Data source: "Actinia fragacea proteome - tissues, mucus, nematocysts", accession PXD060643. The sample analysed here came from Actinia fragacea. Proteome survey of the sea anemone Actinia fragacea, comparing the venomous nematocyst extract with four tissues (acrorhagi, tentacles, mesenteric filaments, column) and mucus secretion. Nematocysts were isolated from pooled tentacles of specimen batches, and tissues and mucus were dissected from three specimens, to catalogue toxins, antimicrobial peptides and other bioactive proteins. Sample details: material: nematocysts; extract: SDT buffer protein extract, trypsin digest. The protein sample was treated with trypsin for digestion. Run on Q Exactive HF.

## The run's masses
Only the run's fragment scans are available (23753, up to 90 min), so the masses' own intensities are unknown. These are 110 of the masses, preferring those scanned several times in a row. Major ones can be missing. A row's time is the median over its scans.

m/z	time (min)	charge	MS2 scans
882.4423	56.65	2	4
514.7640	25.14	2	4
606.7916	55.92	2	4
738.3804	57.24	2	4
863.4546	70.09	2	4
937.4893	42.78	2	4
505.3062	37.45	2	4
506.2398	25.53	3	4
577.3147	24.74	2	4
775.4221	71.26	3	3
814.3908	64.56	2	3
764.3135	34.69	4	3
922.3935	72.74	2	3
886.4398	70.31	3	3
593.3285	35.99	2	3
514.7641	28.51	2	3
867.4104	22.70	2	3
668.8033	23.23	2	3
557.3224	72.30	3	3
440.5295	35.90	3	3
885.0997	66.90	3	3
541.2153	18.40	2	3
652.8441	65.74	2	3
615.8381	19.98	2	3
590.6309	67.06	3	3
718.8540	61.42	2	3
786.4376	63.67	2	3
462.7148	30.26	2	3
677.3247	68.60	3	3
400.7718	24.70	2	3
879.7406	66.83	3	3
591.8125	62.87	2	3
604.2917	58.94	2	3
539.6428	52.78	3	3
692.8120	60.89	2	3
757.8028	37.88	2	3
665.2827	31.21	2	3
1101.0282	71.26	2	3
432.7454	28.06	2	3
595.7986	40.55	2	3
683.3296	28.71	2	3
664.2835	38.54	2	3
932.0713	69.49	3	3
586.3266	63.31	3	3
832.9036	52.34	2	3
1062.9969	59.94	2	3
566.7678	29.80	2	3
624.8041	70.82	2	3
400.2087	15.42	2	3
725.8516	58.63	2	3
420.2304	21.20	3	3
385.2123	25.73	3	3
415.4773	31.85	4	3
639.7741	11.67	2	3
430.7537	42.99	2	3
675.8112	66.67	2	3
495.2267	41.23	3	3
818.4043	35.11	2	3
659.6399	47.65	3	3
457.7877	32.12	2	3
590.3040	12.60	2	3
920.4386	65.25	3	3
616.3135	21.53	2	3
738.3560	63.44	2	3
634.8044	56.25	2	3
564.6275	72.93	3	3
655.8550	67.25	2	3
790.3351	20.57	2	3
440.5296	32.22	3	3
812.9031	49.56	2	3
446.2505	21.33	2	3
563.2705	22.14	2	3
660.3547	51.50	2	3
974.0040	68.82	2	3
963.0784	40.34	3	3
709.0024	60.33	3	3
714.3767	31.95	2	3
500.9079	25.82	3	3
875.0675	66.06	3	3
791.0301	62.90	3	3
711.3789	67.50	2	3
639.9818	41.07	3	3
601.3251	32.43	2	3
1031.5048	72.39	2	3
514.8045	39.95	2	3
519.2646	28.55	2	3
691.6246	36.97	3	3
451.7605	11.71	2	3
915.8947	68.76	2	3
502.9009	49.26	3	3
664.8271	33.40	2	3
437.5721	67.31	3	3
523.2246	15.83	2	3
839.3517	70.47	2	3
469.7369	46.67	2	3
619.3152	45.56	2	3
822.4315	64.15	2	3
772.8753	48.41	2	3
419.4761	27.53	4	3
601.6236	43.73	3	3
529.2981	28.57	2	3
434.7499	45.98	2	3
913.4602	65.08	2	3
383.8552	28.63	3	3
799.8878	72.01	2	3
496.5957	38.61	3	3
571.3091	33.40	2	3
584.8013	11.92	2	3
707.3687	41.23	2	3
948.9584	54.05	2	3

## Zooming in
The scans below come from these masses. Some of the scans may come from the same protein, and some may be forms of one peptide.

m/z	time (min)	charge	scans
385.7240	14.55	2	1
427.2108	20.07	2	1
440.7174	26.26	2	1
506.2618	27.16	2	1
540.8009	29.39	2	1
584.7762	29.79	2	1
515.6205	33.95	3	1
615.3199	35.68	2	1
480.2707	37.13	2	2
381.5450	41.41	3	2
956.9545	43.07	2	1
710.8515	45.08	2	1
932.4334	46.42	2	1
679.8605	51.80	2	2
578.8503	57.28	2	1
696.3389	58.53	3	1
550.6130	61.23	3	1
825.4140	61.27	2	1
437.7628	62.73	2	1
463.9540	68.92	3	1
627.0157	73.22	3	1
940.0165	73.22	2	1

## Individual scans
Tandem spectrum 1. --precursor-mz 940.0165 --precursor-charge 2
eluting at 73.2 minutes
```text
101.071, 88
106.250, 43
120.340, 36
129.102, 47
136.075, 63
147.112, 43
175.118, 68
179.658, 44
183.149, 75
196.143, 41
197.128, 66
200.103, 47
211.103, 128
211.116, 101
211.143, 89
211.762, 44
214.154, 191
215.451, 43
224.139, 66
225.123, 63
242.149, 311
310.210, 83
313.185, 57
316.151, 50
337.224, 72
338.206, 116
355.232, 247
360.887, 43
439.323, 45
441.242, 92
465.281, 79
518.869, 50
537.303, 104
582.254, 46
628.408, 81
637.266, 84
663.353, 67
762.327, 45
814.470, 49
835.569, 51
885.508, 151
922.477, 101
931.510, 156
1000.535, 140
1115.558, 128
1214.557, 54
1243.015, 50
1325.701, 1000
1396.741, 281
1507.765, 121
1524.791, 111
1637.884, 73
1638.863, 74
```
Proposed sequence: QLIQAPIDDAGEILQVR - very strong, 99%
Labelled peaks: 175.118 [y1]; 628.408 [y5]; 814.470 [y7]; 885.508 [y8]; 1000.535 [y9]; 1115.558 [y10]; 1325.701 [y12]; 663.353 [y12^2]; 1396.741 [y13]; 1524.791 [y14]; 1637.884 [y15]; 242.149 [b2]; 355.232 [b3]; 1507.765 [y14-17]; 224.139 [b2-18]; 225.123 [b2-17]; 337.224 [b3-18]; 338.206 [b3-17]; 465.281 [b4-18]; 537.303 [b5-17]; 101.071 [a1]; 214.154 [a2]; 931.510 [prec-17^2]; 183.149 [internal PI-28]; 200.103 [internal QA]; 211.143 [internal PI]; 313.185 [internal IQA]

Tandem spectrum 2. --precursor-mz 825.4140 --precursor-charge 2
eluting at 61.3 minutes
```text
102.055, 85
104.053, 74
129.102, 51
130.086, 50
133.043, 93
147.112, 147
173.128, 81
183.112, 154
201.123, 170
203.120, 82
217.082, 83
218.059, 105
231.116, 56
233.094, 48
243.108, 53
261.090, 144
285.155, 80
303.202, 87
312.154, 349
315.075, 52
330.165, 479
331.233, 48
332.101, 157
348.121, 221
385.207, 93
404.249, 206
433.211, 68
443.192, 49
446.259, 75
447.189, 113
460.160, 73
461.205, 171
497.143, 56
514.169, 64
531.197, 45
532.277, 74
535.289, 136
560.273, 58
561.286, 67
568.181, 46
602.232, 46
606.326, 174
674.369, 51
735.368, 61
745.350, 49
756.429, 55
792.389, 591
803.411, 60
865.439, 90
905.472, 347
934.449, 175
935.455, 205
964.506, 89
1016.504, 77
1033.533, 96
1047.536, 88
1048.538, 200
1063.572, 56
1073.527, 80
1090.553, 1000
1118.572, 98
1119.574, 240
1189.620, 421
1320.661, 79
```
Proposed sequence: LSEMVGQLGEAMTGVK - very strong, 99%
Labelled peaks: 147.112 [y1]; 303.202 [y3]; 404.249 [y4]; 535.289 [y5]; 606.326 [y6]; 735.368 [y7]; 792.389 [y8]; 905.472 [y9]; 1033.533 [y10]; 1090.553 [y11]; 1189.620 [y12]; 1320.661 [y13]; 201.123 [b2]; 330.165 [b3]; 461.205 [b4]; 560.273 [b5]; 745.350 [b7]; 129.102 [y1-18]; 130.086 [y1-17]; 1016.504 [y10-17]; 1073.527 [y11-17]; 183.112 [b2-18]; 312.154 [b3-18]; 443.192 [b4-18]; 173.128 [a2]; 433.211 [a4]; 532.277 [a5]; 203.120 [internal MV-28]; 217.082 [internal SE]; 231.116 [internal MV]; 233.094 [internal MT]; 261.090 [internal EM]; 285.155 [internal VGQ]; 348.121 [internal SEM]; 447.189 [internal SEMV]; 102.055 [E immonium]; 104.053 [M immonium]
Likely interfering peptide: C(+57.02)GNQAAIMELDDALK, charge 2, m/z 824.89; its peaks: 218.059 [b2]; 331.233 [y3]; 332.101 [b3]; 446.259 [y4]; 460.160 [b4]; 531.197 [b5]; 561.286 [y5]; 602.232 [b6]; 674.369 [y6]; 803.411 [y7]; 934.449 [y8]; 1047.536 [y9]; 1118.572 [y10]

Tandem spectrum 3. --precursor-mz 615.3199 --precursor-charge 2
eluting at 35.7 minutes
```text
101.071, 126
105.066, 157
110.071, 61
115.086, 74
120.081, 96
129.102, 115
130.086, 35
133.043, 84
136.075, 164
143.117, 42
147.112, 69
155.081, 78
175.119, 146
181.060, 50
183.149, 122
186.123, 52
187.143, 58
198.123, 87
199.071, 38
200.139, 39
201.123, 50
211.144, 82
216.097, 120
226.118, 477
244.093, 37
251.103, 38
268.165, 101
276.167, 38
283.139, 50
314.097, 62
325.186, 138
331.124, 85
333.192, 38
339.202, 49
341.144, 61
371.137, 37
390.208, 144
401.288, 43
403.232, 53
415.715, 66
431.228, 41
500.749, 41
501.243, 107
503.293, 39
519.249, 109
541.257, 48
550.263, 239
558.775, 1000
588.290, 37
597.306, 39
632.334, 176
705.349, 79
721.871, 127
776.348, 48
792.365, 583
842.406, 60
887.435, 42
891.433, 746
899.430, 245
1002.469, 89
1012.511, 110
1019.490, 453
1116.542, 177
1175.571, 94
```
Proposed sequence: IPQVC(+57.02)LESQR - very strong, 99%
Labelled peaks: 175.119 [y1]; 390.208 [y3]; 519.249 [y4]; 632.334 [y5]; 792.365 [y6]; 891.433 [y7]; 1019.490 [y8]; 1116.542 [y9]; 558.775 [y9^2]; 211.144 [b2]; 339.202 [b3]; 501.243 [y4-18]; 1002.469 [y8-17]; 550.263 [y9-17^2]; 183.149 [a2]; 198.123 [internal PQ-28]; 226.118 [internal PQ]; 325.186 [internal PQV]; 101.071 [Q immonium]; 133.043 [C(cam) immonium]
Likely interfering peptide: SQDAPGLYIGHSDVTQR, charge 3, m/z 615.30; its peaks: 216.097 [b2]; 331.124 [b3]; 503.293 [y4]; 705.349 [y6]; 842.406 [y7]; 899.430 [y8]; 1012.511 [y9]; 1175.571 [y10]

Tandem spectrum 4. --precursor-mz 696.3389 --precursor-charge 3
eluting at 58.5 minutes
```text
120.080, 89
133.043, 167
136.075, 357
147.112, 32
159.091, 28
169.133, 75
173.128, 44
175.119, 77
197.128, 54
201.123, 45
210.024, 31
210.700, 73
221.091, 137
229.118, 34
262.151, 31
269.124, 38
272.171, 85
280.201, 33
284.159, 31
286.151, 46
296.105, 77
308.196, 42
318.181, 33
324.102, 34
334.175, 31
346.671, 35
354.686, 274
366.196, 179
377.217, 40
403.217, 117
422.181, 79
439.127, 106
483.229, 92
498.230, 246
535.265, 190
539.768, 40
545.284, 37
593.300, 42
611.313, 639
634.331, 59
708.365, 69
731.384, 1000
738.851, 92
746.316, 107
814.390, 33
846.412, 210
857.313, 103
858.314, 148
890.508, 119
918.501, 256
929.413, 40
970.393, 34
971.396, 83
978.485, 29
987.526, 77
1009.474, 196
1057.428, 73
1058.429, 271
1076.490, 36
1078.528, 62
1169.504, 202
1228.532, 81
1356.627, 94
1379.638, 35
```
Proposed sequence: ERPDLPPIC(+57.02)YDPVLC(+57.02)SR - very strong, 99%
Labelled peaks: 175.119 [y1]; 262.151 [y2]; 422.181 [y3]; 535.265 [y4]; 634.331 [y5]; 731.384 [y6]; 366.196 [y6^2]; 846.412 [y7]; 1009.474 [y8]; 1169.504 [y9]; 1379.638 [y11]; 738.851 [y12^2]; 286.151 [b2]; 498.230 [b4]; 611.313 [b5]; 708.365 [b6]; 354.686 [b6^2]; 403.217 [b7^2]; 918.501 [b8]; 1078.528 [b9]; 539.768 [b9^2]; 1356.627 [b11]; 269.124 [b2-17]; 593.300 [b5-18]; 890.508 [a8]; 169.133 [internal PV-28]; 197.128 [internal PV]; 201.123 [internal DL-28]; 229.118 [internal DL]; 296.105 [internal C(+57.02)Y-28]; 308.196 [internal LPP]; 324.102 [internal C(+57.02)Y]; 439.127 [internal C(+57.02)YD]; 746.316 [internal PPIC(+57.02)YD]; 133.043 [C(cam) immonium]; 136.075 [Y immonium]

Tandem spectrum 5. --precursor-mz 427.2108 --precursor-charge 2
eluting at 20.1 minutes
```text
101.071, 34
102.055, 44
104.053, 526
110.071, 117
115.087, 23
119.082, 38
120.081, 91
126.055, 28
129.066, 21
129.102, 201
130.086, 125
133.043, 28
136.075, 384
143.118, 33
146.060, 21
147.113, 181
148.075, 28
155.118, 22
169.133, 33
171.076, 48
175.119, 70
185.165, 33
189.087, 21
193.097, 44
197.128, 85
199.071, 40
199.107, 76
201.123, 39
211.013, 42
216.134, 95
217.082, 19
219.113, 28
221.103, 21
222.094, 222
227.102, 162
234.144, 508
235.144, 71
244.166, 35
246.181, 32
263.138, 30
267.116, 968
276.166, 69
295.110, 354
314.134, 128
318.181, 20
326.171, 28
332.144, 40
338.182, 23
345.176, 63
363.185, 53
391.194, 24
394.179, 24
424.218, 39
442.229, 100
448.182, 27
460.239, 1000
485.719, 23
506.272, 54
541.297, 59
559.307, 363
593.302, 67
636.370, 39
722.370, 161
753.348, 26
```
Proposed sequence: MYVPESK - very strong, 99%
Labelled peaks: 147.113 [y1]; 234.144 [y2]; 363.185 [y3]; 460.239 [y4]; 559.307 [y5]; 722.370 [y6]; 295.110 [b2]; 394.179 [b3]; 129.102 [y1-18]; 130.086 [y1-17]; 216.134 [y2-18]; 345.176 [y3-18]; 442.229 [y4-18]; 541.297 [y5-18]; 267.116 [a2]; 169.133 [internal VP-28]; 189.087 [internal ES-28]; 197.128 [internal VP]; 199.071 [internal ES-18]; 199.107 [internal PE-28]; 217.082 [internal ES]; 227.102 [internal PE]; 235.144 [internal YV-28]; 263.138 [internal YV]; 314.134 [internal PES]; 326.171 [internal VPE]; 102.055 [E immonium]; 104.053 [M immonium]; 136.075 [Y immonium]

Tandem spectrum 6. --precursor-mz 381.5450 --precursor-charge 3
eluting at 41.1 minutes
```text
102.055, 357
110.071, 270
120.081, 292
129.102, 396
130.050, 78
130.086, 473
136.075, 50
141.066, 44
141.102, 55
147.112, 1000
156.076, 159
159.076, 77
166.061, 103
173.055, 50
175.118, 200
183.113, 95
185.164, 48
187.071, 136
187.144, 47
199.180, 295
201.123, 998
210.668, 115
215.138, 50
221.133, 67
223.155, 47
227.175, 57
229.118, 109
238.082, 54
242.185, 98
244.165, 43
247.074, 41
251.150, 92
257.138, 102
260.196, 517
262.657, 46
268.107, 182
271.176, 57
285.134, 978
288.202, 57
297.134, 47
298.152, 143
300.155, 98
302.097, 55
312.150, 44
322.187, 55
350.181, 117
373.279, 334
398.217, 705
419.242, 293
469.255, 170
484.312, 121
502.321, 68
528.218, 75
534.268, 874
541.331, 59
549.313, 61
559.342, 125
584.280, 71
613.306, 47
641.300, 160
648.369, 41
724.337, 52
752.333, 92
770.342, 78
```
Proposed sequence: FHIADGELIK - very strong, 99%
Labelled peaks: 147.112 [y1]; 260.196 [y2]; 373.279 [y3]; 187.144 [y3^2]; 502.321 [y4]; 559.342 [y5]; 285.134 [b2]; 398.217 [b3]; 469.255 [b4]; 584.280 [b5]; 641.300 [b6]; 770.342 [b7]; 129.102 [y1-18]; 130.086 [y1-17]; 242.185 [y2-18]; 484.312 [y4-18]; 541.331 [y5-18]; 312.150 [b6-18^2]; 752.333 [b7-18]; 257.138 [a2]; 613.306 [a6]; 159.076 [internal AD-28]; 173.055 [internal DG]; 187.071 [internal AD]; 199.180 [internal LI-28]; 223.155 [internal HI-28]; 227.175 [internal LI]; 251.150 [internal HI]; 300.155 [internal IAD]; 302.097 [internal DGE]; 322.187 [internal HIA]; 102.055 [E immonium]; 110.071 [H immonium]; 120.081 [F immonium]

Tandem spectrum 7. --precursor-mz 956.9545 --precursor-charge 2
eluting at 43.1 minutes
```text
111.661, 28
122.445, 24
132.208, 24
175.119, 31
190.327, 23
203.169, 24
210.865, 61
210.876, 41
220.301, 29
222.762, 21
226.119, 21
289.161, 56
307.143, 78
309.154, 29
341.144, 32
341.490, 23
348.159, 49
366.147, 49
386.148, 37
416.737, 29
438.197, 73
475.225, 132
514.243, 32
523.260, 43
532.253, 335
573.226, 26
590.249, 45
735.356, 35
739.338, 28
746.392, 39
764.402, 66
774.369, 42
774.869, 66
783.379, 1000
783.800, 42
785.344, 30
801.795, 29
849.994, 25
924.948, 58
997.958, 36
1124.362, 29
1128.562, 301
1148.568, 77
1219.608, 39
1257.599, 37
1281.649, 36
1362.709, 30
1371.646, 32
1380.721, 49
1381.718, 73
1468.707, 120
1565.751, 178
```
Proposed sequence: LSM(+15.99)PPNEPLTNIDGENR - very strong, 99%
Labelled peaks: 175.119 [y1]; 289.161 [y2]; 475.225 [y4]; 590.249 [y5]; 1128.562 [y10]; 1257.599 [y11]; 1371.646 [y12]; 1468.707 [y13]; 1565.751 [y14]; 783.379 [y14^2]; 348.159 [b3]; 785.344 [b7]; 573.226 [y5-17]; 774.369 [y14-18^2]; 774.869 [y14-17^2]; 309.154 [internal PPN]; 341.144 [internal PNE]; 438.197 [internal PPNE]

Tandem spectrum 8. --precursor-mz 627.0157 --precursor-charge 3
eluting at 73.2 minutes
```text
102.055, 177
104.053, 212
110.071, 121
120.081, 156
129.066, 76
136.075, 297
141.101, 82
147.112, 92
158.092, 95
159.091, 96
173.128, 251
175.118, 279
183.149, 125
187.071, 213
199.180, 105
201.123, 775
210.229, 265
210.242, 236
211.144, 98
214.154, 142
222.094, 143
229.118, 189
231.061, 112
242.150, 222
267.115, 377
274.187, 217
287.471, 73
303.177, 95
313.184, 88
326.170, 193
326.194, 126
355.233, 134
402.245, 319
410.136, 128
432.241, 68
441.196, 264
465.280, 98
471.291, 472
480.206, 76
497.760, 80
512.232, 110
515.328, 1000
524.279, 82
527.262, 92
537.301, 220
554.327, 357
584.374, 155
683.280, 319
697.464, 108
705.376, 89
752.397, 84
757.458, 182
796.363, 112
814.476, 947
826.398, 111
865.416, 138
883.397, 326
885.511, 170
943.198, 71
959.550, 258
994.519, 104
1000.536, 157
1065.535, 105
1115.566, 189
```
The same neutral mass as scan 1, in a different charge state and at about the same time. Shared peaks include scan 1's b2, b3, y1, y7, y8, y9 and y10.
Proposed sequence: QLIQAPIDDAGEILQVR - very strong, 99%
Labelled peaks: 175.118 [y1]; 274.187 [y2]; 402.245 [y3]; 515.328 [y4]; 757.458 [y6]; 814.476 [y7]; 885.511 [y8]; 1000.536 [y9]; 1115.566 [y10]; 242.150 [b2]; 355.233 [b3]; 554.327 [b5]; 994.519 [b9]; 158.092 [y1-17]; 465.280 [b4-18]; 537.301 [b5-17]; 214.154 [a2]; 313.184 [internal IQA]; 326.170 [internal PID]; 441.196 [internal PIDD]; 512.232 [internal PIDDA]; 102.055 [E immonium]

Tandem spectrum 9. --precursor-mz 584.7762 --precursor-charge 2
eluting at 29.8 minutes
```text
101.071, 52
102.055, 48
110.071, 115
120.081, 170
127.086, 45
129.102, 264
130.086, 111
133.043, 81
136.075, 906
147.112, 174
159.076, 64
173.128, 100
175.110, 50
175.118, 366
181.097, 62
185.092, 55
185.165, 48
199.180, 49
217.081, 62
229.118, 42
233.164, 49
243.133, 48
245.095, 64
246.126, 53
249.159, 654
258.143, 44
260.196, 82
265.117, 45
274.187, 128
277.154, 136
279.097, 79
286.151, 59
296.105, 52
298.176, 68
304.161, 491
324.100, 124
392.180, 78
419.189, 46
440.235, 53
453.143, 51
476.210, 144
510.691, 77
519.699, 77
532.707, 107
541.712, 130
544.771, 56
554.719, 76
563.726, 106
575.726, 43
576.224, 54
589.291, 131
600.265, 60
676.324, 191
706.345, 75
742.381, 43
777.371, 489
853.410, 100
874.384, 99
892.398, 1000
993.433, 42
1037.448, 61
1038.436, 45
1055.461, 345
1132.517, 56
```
Proposed sequence: IYDTSLGDER - very strong, 99%
Labelled peaks: 175.118 [y1]; 304.161 [y2]; 419.189 [y3]; 476.210 [y4]; 589.291 [y5]; 676.324 [y6]; 777.371 [y7]; 892.398 [y8]; 1055.461 [y9]; 277.154 [b2]; 392.180 [b3]; 286.151 [y2-18]; 874.384 [y8-18]; 1037.448 [y9-18]; 1038.436 [y9-17]; 249.159 [a2]; 217.081 [internal DT]; 258.143 [internal SLG]; 279.097 [internal YD]; 102.055 [E immonium]; 136.075 [Y immonium]

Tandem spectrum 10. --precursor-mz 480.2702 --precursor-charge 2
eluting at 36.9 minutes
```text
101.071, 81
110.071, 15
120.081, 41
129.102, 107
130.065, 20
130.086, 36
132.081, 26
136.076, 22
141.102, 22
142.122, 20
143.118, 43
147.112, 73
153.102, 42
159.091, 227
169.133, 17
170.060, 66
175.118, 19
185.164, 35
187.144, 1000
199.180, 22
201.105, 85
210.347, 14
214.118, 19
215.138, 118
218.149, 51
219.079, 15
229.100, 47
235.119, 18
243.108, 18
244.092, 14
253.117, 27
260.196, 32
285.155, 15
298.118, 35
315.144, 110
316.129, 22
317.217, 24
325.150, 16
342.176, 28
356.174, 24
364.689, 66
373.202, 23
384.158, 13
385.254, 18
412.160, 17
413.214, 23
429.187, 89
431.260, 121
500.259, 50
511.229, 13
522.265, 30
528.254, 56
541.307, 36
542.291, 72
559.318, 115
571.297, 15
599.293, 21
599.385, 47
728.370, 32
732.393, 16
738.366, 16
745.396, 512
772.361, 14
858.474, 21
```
Proposed sequence: TIWQNVAK - very strong, 99%
Labelled peaks: 147.112 [y1]; 218.149 [y2]; 317.217 [y3]; 431.260 [y4]; 559.318 [y5]; 745.396 [y6]; 373.202 [y6^2]; 858.474 [y7]; 215.138 [b2]; 129.102 [y1-18]; 130.086 [y1-17]; 542.291 [y5-17]; 728.370 [y6-17]; 364.689 [y6-17^2]; 187.144 [a2]; 214.118 [internal NV]; 243.108 [internal QN]; 285.155 [internal NVA]; 315.144 [internal WQ]; 342.176 [internal QNV]; 413.214 [internal QNVA]; 429.187 [internal WQN]; 528.254 [internal WQNV]; 101.071 [Q immonium]; 159.091 [W immonium]

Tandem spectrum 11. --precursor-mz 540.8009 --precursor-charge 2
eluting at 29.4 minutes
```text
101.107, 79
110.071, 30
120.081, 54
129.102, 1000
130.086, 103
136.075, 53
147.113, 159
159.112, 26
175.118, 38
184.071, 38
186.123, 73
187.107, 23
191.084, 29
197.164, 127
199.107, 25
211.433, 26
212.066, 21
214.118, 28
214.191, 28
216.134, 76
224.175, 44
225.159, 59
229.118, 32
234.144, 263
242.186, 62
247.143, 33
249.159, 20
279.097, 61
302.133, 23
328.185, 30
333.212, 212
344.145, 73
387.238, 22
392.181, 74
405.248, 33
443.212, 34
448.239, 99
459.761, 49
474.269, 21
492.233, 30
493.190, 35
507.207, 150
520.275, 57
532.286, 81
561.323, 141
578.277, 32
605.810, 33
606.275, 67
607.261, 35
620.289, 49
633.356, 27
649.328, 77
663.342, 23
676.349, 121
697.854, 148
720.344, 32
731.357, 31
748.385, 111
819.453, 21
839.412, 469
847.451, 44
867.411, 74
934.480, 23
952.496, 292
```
Proposed sequence: KLYDIDVSK - very strong, 99%
Labelled peaks: 147.113 [y1]; 234.144 [y2]; 333.212 [y3]; 448.239 [y4]; 561.323 [y5]; 676.349 [y6]; 839.412 [y7]; 952.496 [y8]; 242.186 [b2]; 405.248 [b3]; 520.275 [b4]; 633.356 [b5]; 748.385 [b6]; 847.451 [b7]; 934.480 [b8]; 129.102 [y1-18]; 130.086 [y1-17]; 216.134 [y2-18]; 224.175 [b2-18]; 225.159 [b2-17]; 387.238 [b3-18]; 731.357 [b6-17]; 101.107 [a1]; 214.191 [a2]; 532.286 [prec-17^2]; 159.112 [internal VS-28]; 187.107 [internal VS]; 229.118 [internal DI]; 279.097 [internal YD]; 302.133 [internal DVS]; 328.185 [internal IDV]; 344.145 [internal DID]; 392.181 [internal LYD]; 443.212 [internal DIDV]; 507.207 [internal YDID]; 136.075 [Y immonium]

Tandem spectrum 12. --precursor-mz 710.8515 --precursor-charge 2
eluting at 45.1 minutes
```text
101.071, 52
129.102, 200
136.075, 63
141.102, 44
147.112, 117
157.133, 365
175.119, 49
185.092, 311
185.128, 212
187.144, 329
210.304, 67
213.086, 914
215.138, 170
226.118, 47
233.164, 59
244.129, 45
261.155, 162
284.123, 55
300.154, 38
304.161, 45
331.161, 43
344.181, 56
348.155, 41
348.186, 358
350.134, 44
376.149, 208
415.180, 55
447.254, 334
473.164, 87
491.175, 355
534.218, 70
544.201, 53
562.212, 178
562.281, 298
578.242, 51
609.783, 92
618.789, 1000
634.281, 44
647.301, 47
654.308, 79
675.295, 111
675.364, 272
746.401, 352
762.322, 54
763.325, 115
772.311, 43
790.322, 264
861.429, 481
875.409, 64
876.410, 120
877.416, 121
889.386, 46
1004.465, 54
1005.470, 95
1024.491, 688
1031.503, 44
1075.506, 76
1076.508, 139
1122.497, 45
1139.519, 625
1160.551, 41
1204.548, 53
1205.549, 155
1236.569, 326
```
Proposed sequence: LAPDYDALDVSNK - very strong, 99%
Labelled peaks: 147.112 [y1]; 261.155 [y2]; 348.186 [y3]; 447.254 [y4]; 562.281 [y5]; 675.364 [y6]; 746.401 [y7]; 861.429 [y8]; 1024.491 [y9]; 1139.519 [y10]; 1236.569 [y11]; 618.789 [y11^2]; 654.308 [y12^2]; 185.128 [b2]; 675.295 [b6]; 1160.551 [b11]; 129.102 [y1-18]; 244.129 [y2-17]; 331.161 [y3-17]; 1122.497 [y10-17]; 609.783 [y11-18^2]; 157.133 [a2]; 647.301 [a6]; 185.092 [internal PD-28]; 213.086 [internal PD]; 284.123 [internal APD]; 300.154 [internal DAL]; 350.134 [internal YDA]; 376.149 [internal PDY]; 415.180 [internal DALD]; 491.175 [internal PDYD]; 562.212 [internal PDYDA]; 136.075 [Y immonium]

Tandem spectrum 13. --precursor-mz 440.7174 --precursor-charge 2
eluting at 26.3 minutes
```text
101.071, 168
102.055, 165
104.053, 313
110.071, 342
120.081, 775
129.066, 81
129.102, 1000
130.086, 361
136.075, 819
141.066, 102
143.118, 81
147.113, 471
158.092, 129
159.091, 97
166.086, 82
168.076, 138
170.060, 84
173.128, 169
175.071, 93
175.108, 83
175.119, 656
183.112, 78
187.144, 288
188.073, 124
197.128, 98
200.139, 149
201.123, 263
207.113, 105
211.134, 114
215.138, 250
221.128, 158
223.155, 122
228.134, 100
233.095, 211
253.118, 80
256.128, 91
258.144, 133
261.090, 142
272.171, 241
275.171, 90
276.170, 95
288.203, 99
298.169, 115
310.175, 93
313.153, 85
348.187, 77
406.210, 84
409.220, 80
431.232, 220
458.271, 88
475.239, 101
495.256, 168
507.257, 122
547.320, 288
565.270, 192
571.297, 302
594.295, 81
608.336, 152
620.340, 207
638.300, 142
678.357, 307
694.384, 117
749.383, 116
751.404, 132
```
Proposed sequence: MELTMQK - very strong, 99%
Labelled peaks: 147.113 [y1]; 275.171 [y2]; 406.210 [y3]; 507.257 [y4]; 620.340 [y5]; 749.383 [y6]; 261.090 [b2]; 129.102 [y1-18]; 130.086 [y1-17]; 258.144 [y2-17]; 233.095 [a2]; 101.071 [Q immonium]; 102.055 [E immonium]; 104.053 [M immonium]

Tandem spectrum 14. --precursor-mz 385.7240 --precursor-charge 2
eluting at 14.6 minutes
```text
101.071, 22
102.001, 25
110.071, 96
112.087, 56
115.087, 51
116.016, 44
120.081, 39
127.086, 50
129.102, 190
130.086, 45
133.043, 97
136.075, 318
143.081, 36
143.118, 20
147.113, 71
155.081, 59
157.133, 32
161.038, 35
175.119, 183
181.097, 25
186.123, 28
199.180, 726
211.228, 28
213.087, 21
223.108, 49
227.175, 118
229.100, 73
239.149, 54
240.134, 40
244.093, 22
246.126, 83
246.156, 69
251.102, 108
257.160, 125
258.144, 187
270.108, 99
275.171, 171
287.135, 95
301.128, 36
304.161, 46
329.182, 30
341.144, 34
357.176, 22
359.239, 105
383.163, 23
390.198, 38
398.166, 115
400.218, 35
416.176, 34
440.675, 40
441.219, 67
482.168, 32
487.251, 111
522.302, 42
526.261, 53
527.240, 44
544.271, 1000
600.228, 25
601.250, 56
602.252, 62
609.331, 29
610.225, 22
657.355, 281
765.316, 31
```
Proposed sequence: IIGPDQK - very strong, 99%
Labelled peaks: 147.113 [y1]; 275.171 [y2]; 390.198 [y3]; 487.251 [y4]; 544.271 [y5]; 657.355 [y6]; 329.182 [y6^2]; 227.175 [b2]; 129.102 [y1-18]; 130.086 [y1-17]; 257.160 [y2-18]; 258.144 [y2-17]; 526.261 [y5-18]; 527.240 [y5-17]; 199.180 [a2]; 127.086 [internal GP-28]; 155.081 [internal GP]; 213.087 [internal PD]; 244.093 [internal DQ]; 270.108 [internal GPD]; 341.144 [internal PDQ]; 398.166 [internal GPDQ]; 101.071 [Q immonium]

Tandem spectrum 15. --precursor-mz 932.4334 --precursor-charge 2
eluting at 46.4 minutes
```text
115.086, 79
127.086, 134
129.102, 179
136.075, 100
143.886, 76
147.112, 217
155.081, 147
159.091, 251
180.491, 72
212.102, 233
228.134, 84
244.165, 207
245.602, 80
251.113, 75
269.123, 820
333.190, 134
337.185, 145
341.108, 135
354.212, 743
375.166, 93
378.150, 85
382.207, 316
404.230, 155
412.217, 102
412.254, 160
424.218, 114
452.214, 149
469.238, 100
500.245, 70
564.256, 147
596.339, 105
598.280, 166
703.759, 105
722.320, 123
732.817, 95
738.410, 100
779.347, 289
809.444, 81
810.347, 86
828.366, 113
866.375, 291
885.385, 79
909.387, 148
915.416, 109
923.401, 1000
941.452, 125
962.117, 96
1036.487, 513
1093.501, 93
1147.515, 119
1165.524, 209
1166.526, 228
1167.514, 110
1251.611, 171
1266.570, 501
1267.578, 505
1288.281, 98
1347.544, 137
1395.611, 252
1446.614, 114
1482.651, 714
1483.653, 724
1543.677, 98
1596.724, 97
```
Proposed sequence: GPNISETEIGSGGTC(+57.02)AWK - very strong, 99%
Labelled peaks: 147.112 [y1]; 333.190 [y2]; 404.230 [y3]; 564.256 [y4]; 722.320 [y6]; 779.347 [y7]; 866.375 [y8]; 923.401 [y9]; 1036.487 [y10]; 1165.524 [y11]; 1266.570 [y12]; 1395.611 [y13]; 1482.651 [y14]; 155.081 [b2]; 269.123 [b3]; 382.207 [b4]; 469.238 [b5]; 598.280 [b6]; 828.366 [b8]; 941.452 [b9]; 129.102 [y1-18]; 1147.515 [y11-18]; 732.817 [y14-18^2]; 251.113 [b3-18]; 452.214 [b5-17]; 127.086 [a2]; 354.212 [a4]; 212.102 [internal PN]; 228.134 [internal NI]; 412.217 [internal PNIS]; 159.091 [W immonium]; 1166.526 [y11+i]; 1267.578 [y12+i]; 1483.653 [y14+i]

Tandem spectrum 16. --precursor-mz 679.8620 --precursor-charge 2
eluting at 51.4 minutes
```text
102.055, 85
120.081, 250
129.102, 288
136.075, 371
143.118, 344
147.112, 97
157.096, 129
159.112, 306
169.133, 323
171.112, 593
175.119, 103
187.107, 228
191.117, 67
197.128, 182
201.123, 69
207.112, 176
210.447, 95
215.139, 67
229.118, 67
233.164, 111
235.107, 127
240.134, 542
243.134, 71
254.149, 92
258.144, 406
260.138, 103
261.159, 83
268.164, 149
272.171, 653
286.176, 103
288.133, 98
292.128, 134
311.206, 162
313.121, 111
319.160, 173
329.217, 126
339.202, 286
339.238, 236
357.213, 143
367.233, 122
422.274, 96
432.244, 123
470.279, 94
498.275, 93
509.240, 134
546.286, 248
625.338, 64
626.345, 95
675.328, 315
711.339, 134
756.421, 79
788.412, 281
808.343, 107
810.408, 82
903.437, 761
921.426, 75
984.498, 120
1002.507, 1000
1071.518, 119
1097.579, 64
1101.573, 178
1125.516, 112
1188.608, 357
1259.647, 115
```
Proposed sequence: VASVVDIENLGDK - very strong, 99%
Labelled peaks: 147.112 [y1]; 319.160 [y3]; 432.244 [y4]; 546.286 [y5]; 675.328 [y6]; 788.412 [y7]; 903.437 [y8]; 1002.507 [y9]; 1101.573 [y10]; 1188.608 [y11]; 1259.647 [y12]; 171.112 [b2]; 258.144 [b3]; 357.213 [b4]; 1097.579 [b11]; 129.102 [y1-18]; 984.498 [y9-18]; 240.134 [b3-18]; 339.202 [b4-18]; 143.118 [a2]; 329.217 [a4]; 159.112 [internal SV-28]; 187.107 [internal SV]; 201.123 [internal DI-28]; 215.139 [internal IE-28]; 229.118 [internal DI]; 243.134 [internal IE]; 268.164 [internal SVV-18]; 286.176 [internal SVV]; 102.055 [E immonium]

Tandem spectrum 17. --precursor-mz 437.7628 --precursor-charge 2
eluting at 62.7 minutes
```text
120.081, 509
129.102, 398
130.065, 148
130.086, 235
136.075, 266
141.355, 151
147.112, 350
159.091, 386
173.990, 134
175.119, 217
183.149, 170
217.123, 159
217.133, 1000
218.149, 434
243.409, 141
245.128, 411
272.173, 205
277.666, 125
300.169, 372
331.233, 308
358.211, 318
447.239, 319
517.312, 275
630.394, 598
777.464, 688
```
Proposed sequence: PFLWLAK - very strong, 99%
Labelled peaks: 147.112 [y1]; 218.149 [y2]; 331.233 [y3]; 517.312 [y4]; 630.394 [y5]; 777.464 [y6]; 245.128 [b2]; 358.211 [b3]; 129.102 [y1-18]; 130.086 [y1-17]; 217.133 [a2]; 272.173 [internal LW-28]; 300.169 [internal LW]; 447.239 [internal FLW]; 120.081 [F immonium]; 159.091 [W immonium]

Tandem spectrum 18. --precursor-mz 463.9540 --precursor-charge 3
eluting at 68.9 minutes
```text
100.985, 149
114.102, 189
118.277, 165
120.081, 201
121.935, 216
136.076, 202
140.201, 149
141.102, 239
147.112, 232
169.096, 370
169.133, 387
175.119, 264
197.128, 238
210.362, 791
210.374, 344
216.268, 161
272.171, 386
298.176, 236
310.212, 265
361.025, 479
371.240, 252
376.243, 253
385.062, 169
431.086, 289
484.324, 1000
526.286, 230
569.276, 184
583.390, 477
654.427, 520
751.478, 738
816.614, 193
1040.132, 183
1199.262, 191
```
Proposed sequence: VETPVLPAVLVPR - very strong, 99%
Labelled peaks: 175.119 [y1]; 272.171 [y2]; 371.240 [y3]; 484.324 [y4]; 583.390 [y5]; 654.427 [y6]; 751.478 [y7]; 376.243 [y7^2]; 526.286 [b5]; 298.176 [internal TPV]; 310.212 [internal PVL]

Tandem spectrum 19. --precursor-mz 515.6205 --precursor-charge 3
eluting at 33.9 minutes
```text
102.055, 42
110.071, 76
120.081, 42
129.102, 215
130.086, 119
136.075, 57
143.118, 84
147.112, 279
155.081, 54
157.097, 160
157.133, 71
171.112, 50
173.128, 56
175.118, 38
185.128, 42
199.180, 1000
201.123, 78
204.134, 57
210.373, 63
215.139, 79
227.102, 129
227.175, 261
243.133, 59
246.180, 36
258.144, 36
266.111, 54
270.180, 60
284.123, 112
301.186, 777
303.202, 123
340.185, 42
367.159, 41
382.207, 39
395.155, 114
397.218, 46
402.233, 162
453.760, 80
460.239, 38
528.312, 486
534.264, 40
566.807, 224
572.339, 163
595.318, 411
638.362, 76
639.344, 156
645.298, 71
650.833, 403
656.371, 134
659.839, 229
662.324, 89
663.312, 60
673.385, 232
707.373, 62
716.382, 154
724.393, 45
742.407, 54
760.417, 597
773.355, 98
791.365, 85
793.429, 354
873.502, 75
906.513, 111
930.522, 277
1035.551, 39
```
Proposed sequence: LLEGPELHQPQGVK - very strong, 99%
Labelled peaks: 147.112 [y1]; 246.180 [y2]; 303.202 [y3]; 528.312 [y5]; 656.371 [y6]; 793.429 [y7]; 397.218 [y7^2]; 906.513 [y8]; 453.760 [y8^2]; 1035.551 [y9]; 566.807 [y10^2]; 595.318 [y11^2]; 659.839 [y12^2]; 716.382 [y13^2]; 227.175 [b2]; 129.102 [y1-18]; 130.086 [y1-17]; 650.833 [y12-18^2]; 707.373 [y13-18^2]; 199.180 [a2]; 155.081 [internal GP]; 157.097 [internal GV]; 215.139 [internal LE-28]; 227.102 [internal PE]; 243.133 [internal LE]; 266.111 [internal EGP-18]; 284.123 [internal EGP]; 340.185 [internal PEL]; 382.207 [internal PQGV]; 102.055 [E immonium]; 110.071 [H immonium]

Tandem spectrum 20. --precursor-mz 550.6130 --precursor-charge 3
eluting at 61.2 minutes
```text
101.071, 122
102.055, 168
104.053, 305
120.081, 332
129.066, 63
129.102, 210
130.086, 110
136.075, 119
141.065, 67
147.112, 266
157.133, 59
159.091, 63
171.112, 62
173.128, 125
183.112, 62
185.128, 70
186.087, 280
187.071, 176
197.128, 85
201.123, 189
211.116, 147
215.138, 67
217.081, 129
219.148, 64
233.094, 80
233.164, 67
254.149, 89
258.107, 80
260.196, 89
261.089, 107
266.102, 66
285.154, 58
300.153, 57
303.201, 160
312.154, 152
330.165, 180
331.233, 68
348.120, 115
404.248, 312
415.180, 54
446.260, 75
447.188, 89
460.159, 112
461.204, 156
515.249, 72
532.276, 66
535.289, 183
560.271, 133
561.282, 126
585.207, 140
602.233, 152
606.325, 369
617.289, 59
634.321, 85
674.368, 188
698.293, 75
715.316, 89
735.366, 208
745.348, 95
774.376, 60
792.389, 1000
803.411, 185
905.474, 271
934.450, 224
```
The same neutral mass as scan 2, at another charge and at about the same time. Recurring here: that scan's y1, y3, y4, y5, y6, y7, y8 and y9.
Proposed sequence: LSEMVGQLGEAMTGVK - very strong, 99%
Labelled peaks: 147.112 [y1]; 303.201 [y3]; 404.248 [y4]; 535.289 [y5]; 606.325 [y6]; 735.366 [y7]; 792.389 [y8]; 905.474 [y9]; 201.123 [b2]; 330.165 [b3]; 461.204 [b4]; 560.271 [b5]; 617.289 [b6]; 745.348 [b7]; 129.102 [y1-18]; 130.086 [y1-17]; 774.376 [y8-18]; 183.112 [b2-18]; 312.154 [b3-18]; 173.128 [a2]; 532.276 [a5]; 171.112 [internal LG]; 186.087 [internal GQ]; 187.071 [internal GE]; 217.081 [internal SE]; 233.094 [internal MT]; 258.107 [internal GEA]; 261.089 [internal EM]; 285.154 [internal VGQ]; 300.153 [internal LGE]; 348.120 [internal SEM]; 447.188 [internal SEMV]; 101.071 [Q immonium]; 102.055 [E immonium]; 104.053 [M immonium]
Likely interfering peptide: C(+57.02)GNQAAIMELDDALK, charge 3, m/z 550.26; its peaks: 260.196 [y2]; 331.233 [y3]; 446.260 [y4]; 460.159 [b4]; 561.282 [y5]; 602.233 [b6]; 674.368 [y6]; 715.316 [b7]; 803.411 [y7]; 934.450 [y8]

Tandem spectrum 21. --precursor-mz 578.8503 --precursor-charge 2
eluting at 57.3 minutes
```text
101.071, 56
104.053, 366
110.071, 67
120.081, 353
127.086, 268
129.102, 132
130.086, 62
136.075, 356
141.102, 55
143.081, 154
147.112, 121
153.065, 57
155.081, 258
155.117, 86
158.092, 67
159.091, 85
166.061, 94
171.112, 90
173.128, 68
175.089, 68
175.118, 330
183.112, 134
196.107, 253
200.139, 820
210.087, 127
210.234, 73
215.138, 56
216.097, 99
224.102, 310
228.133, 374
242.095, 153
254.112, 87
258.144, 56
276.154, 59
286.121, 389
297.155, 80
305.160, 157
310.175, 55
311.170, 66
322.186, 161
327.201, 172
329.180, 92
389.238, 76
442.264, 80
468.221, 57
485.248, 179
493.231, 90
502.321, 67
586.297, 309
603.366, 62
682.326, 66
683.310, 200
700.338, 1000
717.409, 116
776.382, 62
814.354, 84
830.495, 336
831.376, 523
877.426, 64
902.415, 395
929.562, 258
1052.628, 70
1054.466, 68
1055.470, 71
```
Proposed sequence: NLVLNTLIEK - very strong, 99%
Labelled peaks: 147.112 [y1]; 276.154 [y2]; 389.238 [y3]; 502.321 [y4]; 603.366 [y5]; 717.409 [y6]; 830.495 [y7]; 929.562 [y8]; 228.133 [b2]; 327.201 [b3]; 129.102 [y1-18]; 130.086 [y1-17]; 258.144 [y2-18]; 310.175 [b3-17]; 200.139 [a2]; 311.170 [internal LNT-18]; 329.180 [internal LNT]; 442.264 [internal LNTL]

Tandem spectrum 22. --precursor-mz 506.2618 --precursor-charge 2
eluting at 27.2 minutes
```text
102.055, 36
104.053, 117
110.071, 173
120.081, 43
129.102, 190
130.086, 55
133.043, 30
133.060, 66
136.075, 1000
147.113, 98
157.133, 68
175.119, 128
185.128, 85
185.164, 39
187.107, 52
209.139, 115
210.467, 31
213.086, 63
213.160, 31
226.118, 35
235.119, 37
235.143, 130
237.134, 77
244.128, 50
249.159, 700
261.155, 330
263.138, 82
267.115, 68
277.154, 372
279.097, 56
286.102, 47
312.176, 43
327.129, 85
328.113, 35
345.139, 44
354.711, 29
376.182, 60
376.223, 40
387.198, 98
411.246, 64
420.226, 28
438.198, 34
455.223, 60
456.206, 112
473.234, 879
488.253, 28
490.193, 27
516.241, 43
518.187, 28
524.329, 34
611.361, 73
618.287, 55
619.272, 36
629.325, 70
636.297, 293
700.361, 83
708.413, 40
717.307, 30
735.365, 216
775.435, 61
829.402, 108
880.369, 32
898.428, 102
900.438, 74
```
Proposed sequence: IYVYPDNK - very strong, 99%
Labelled peaks: 147.113 [y1]; 261.155 [y2]; 376.182 [y3]; 473.234 [y4]; 636.297 [y5]; 735.365 [y6]; 898.428 [y7]; 277.154 [b2]; 376.223 [b3]; 129.102 [y1-18]; 130.086 [y1-17]; 244.128 [y2-17]; 455.223 [y4-18]; 456.206 [y4-17]; 618.287 [y5-18]; 619.272 [y5-17]; 249.159 [a2]; 213.086 [internal PD]; 235.143 [internal YV-28]; 263.138 [internal YV]; 327.129 [internal PDN]; 490.193 [internal YPDN]; 136.075 [Y immonium]

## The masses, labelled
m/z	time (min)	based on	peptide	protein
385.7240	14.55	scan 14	IIGPDQK	Transmembrane emp24 domain-containing protein (A0A6P8J5A1)
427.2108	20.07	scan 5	MYVPESK	Multifunctional fusion protein (A0A6P8HW32)
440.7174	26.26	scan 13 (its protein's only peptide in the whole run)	MELTMQK	Pre-mRNA 3'-end-processing factor FIP1-like (A0A6P8HWK6) (rests on one peptide)
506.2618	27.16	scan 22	IYVYPDNK	Multifunctional fusion protein (A0A6P8HW32)
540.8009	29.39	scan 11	KLYDIDVSK	60S ribosomal protein L23a-like (A0A6P8H086)
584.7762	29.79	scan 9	IYDTSLGDER	Uncharacterized protein LOC116289637 (A0A6P8H7P9)
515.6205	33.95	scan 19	LLEGPELHQPQGVK	Multifunctional fusion protein (A0A6P8HW32)
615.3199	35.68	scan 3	IPQVC(+57.02)LESQR	Uncharacterized protein LOC116289637 (A0A6P8H7P9)
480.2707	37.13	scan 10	TIWQNVAK	Multifunctional fusion protein (A0A6P8HW32)
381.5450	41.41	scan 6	FHIADGELIK	Multifunctional fusion protein (A0A6P8HW32)
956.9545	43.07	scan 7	LSM(+15.99)PPNEPLTNIDGENR	Multifunctional fusion protein (A0A6P8HW32)
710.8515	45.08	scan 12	LAPDYDALDVSNK	60S ribosomal protein L23a-like (A0A6P8H086)
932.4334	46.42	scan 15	GPNISETEIGSGGTC(+57.02)AWK	Protein transport protein SEC23 (A0A6P8I0K2)
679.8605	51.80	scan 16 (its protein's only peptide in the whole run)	VASVVDIENLGDK	CDGSH iron-sulfur domain-containing protein 2 homologue (A0A6P8IDT7) (rests on one peptide)
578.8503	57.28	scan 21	NLVLNTLIEK	Uncharacterized protein LOC116289637 (A0A6P8H7P9)
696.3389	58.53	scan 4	ERPDLPPIC(+57.02)YDPVLC(+57.02)SR	Protein transport protein SEC23 (A0A6P8I0K2)
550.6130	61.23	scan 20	LSEMVGQLGEAMTGVK	Transmembrane emp24 domain-containing protein (A0A6P8J5A1)
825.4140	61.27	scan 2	LSEMVGQLGEAMTGVK	Transmembrane emp24 domain-containing protein (A0A6P8J5A1)
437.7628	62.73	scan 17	PFLWLAK	GTP-binding nuclear protein (A0A6P8HA70)
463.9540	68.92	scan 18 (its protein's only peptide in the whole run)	VETPVLPAVLVPR	Mothers against decapentaplegic homolog (A0A6P8HUL2) (rests on one peptide)
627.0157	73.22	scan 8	QLIQAPIDDAGEILQVR	Protein transport protein SEC23 (A0A6P8I0K2)
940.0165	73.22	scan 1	QLIQAPIDDAGEILQVR	Protein transport protein SEC23 (A0A6P8I0K2)

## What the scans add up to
- Scans 1, 4, 8 and 15: 3 peptides of Protein transport protein SEC23 (LOC116294867, A0A6P8I0K2, Actinia tenebrosa). These scans cover residues 47-63, 439-456 and 691-707 of its 774 residues.
- Scans 2, 14 and 20: 2 peptides of Transmembrane emp24 domain-containing protein (LOC116308544, A0A6P8J5A1, Actinia tenebrosa). These scans cover residues 63-69 and 132-147 of its 203 residues.
- Scans 3, 9 and 21: 3 peptides of Uncharacterized protein LOC116289637 (LOC116289637, A0A6P8H7P9, Actinia tenebrosa). These scans cover residues 121-130, 320-329 and 396-405 of its 477 residues.
- Scans 5, 6, 7, 10, 19 and 22: 6 peptides of Multifunctional fusion protein (LOC116293545, A0A6P8HW32, Actinia tenebrosa). These scans cover residues 21-37, 84-93, 170-183, 284-291, 345-351 and 446-453 of its 554 residues.
- Scans 11 and 12: 2 peptides of 60S ribosomal protein L23a-like (LOC116287309, A0A6P8H086, Actinia tenebrosa). These scans cover residues 116-124 and 141-153 of its 157 residues.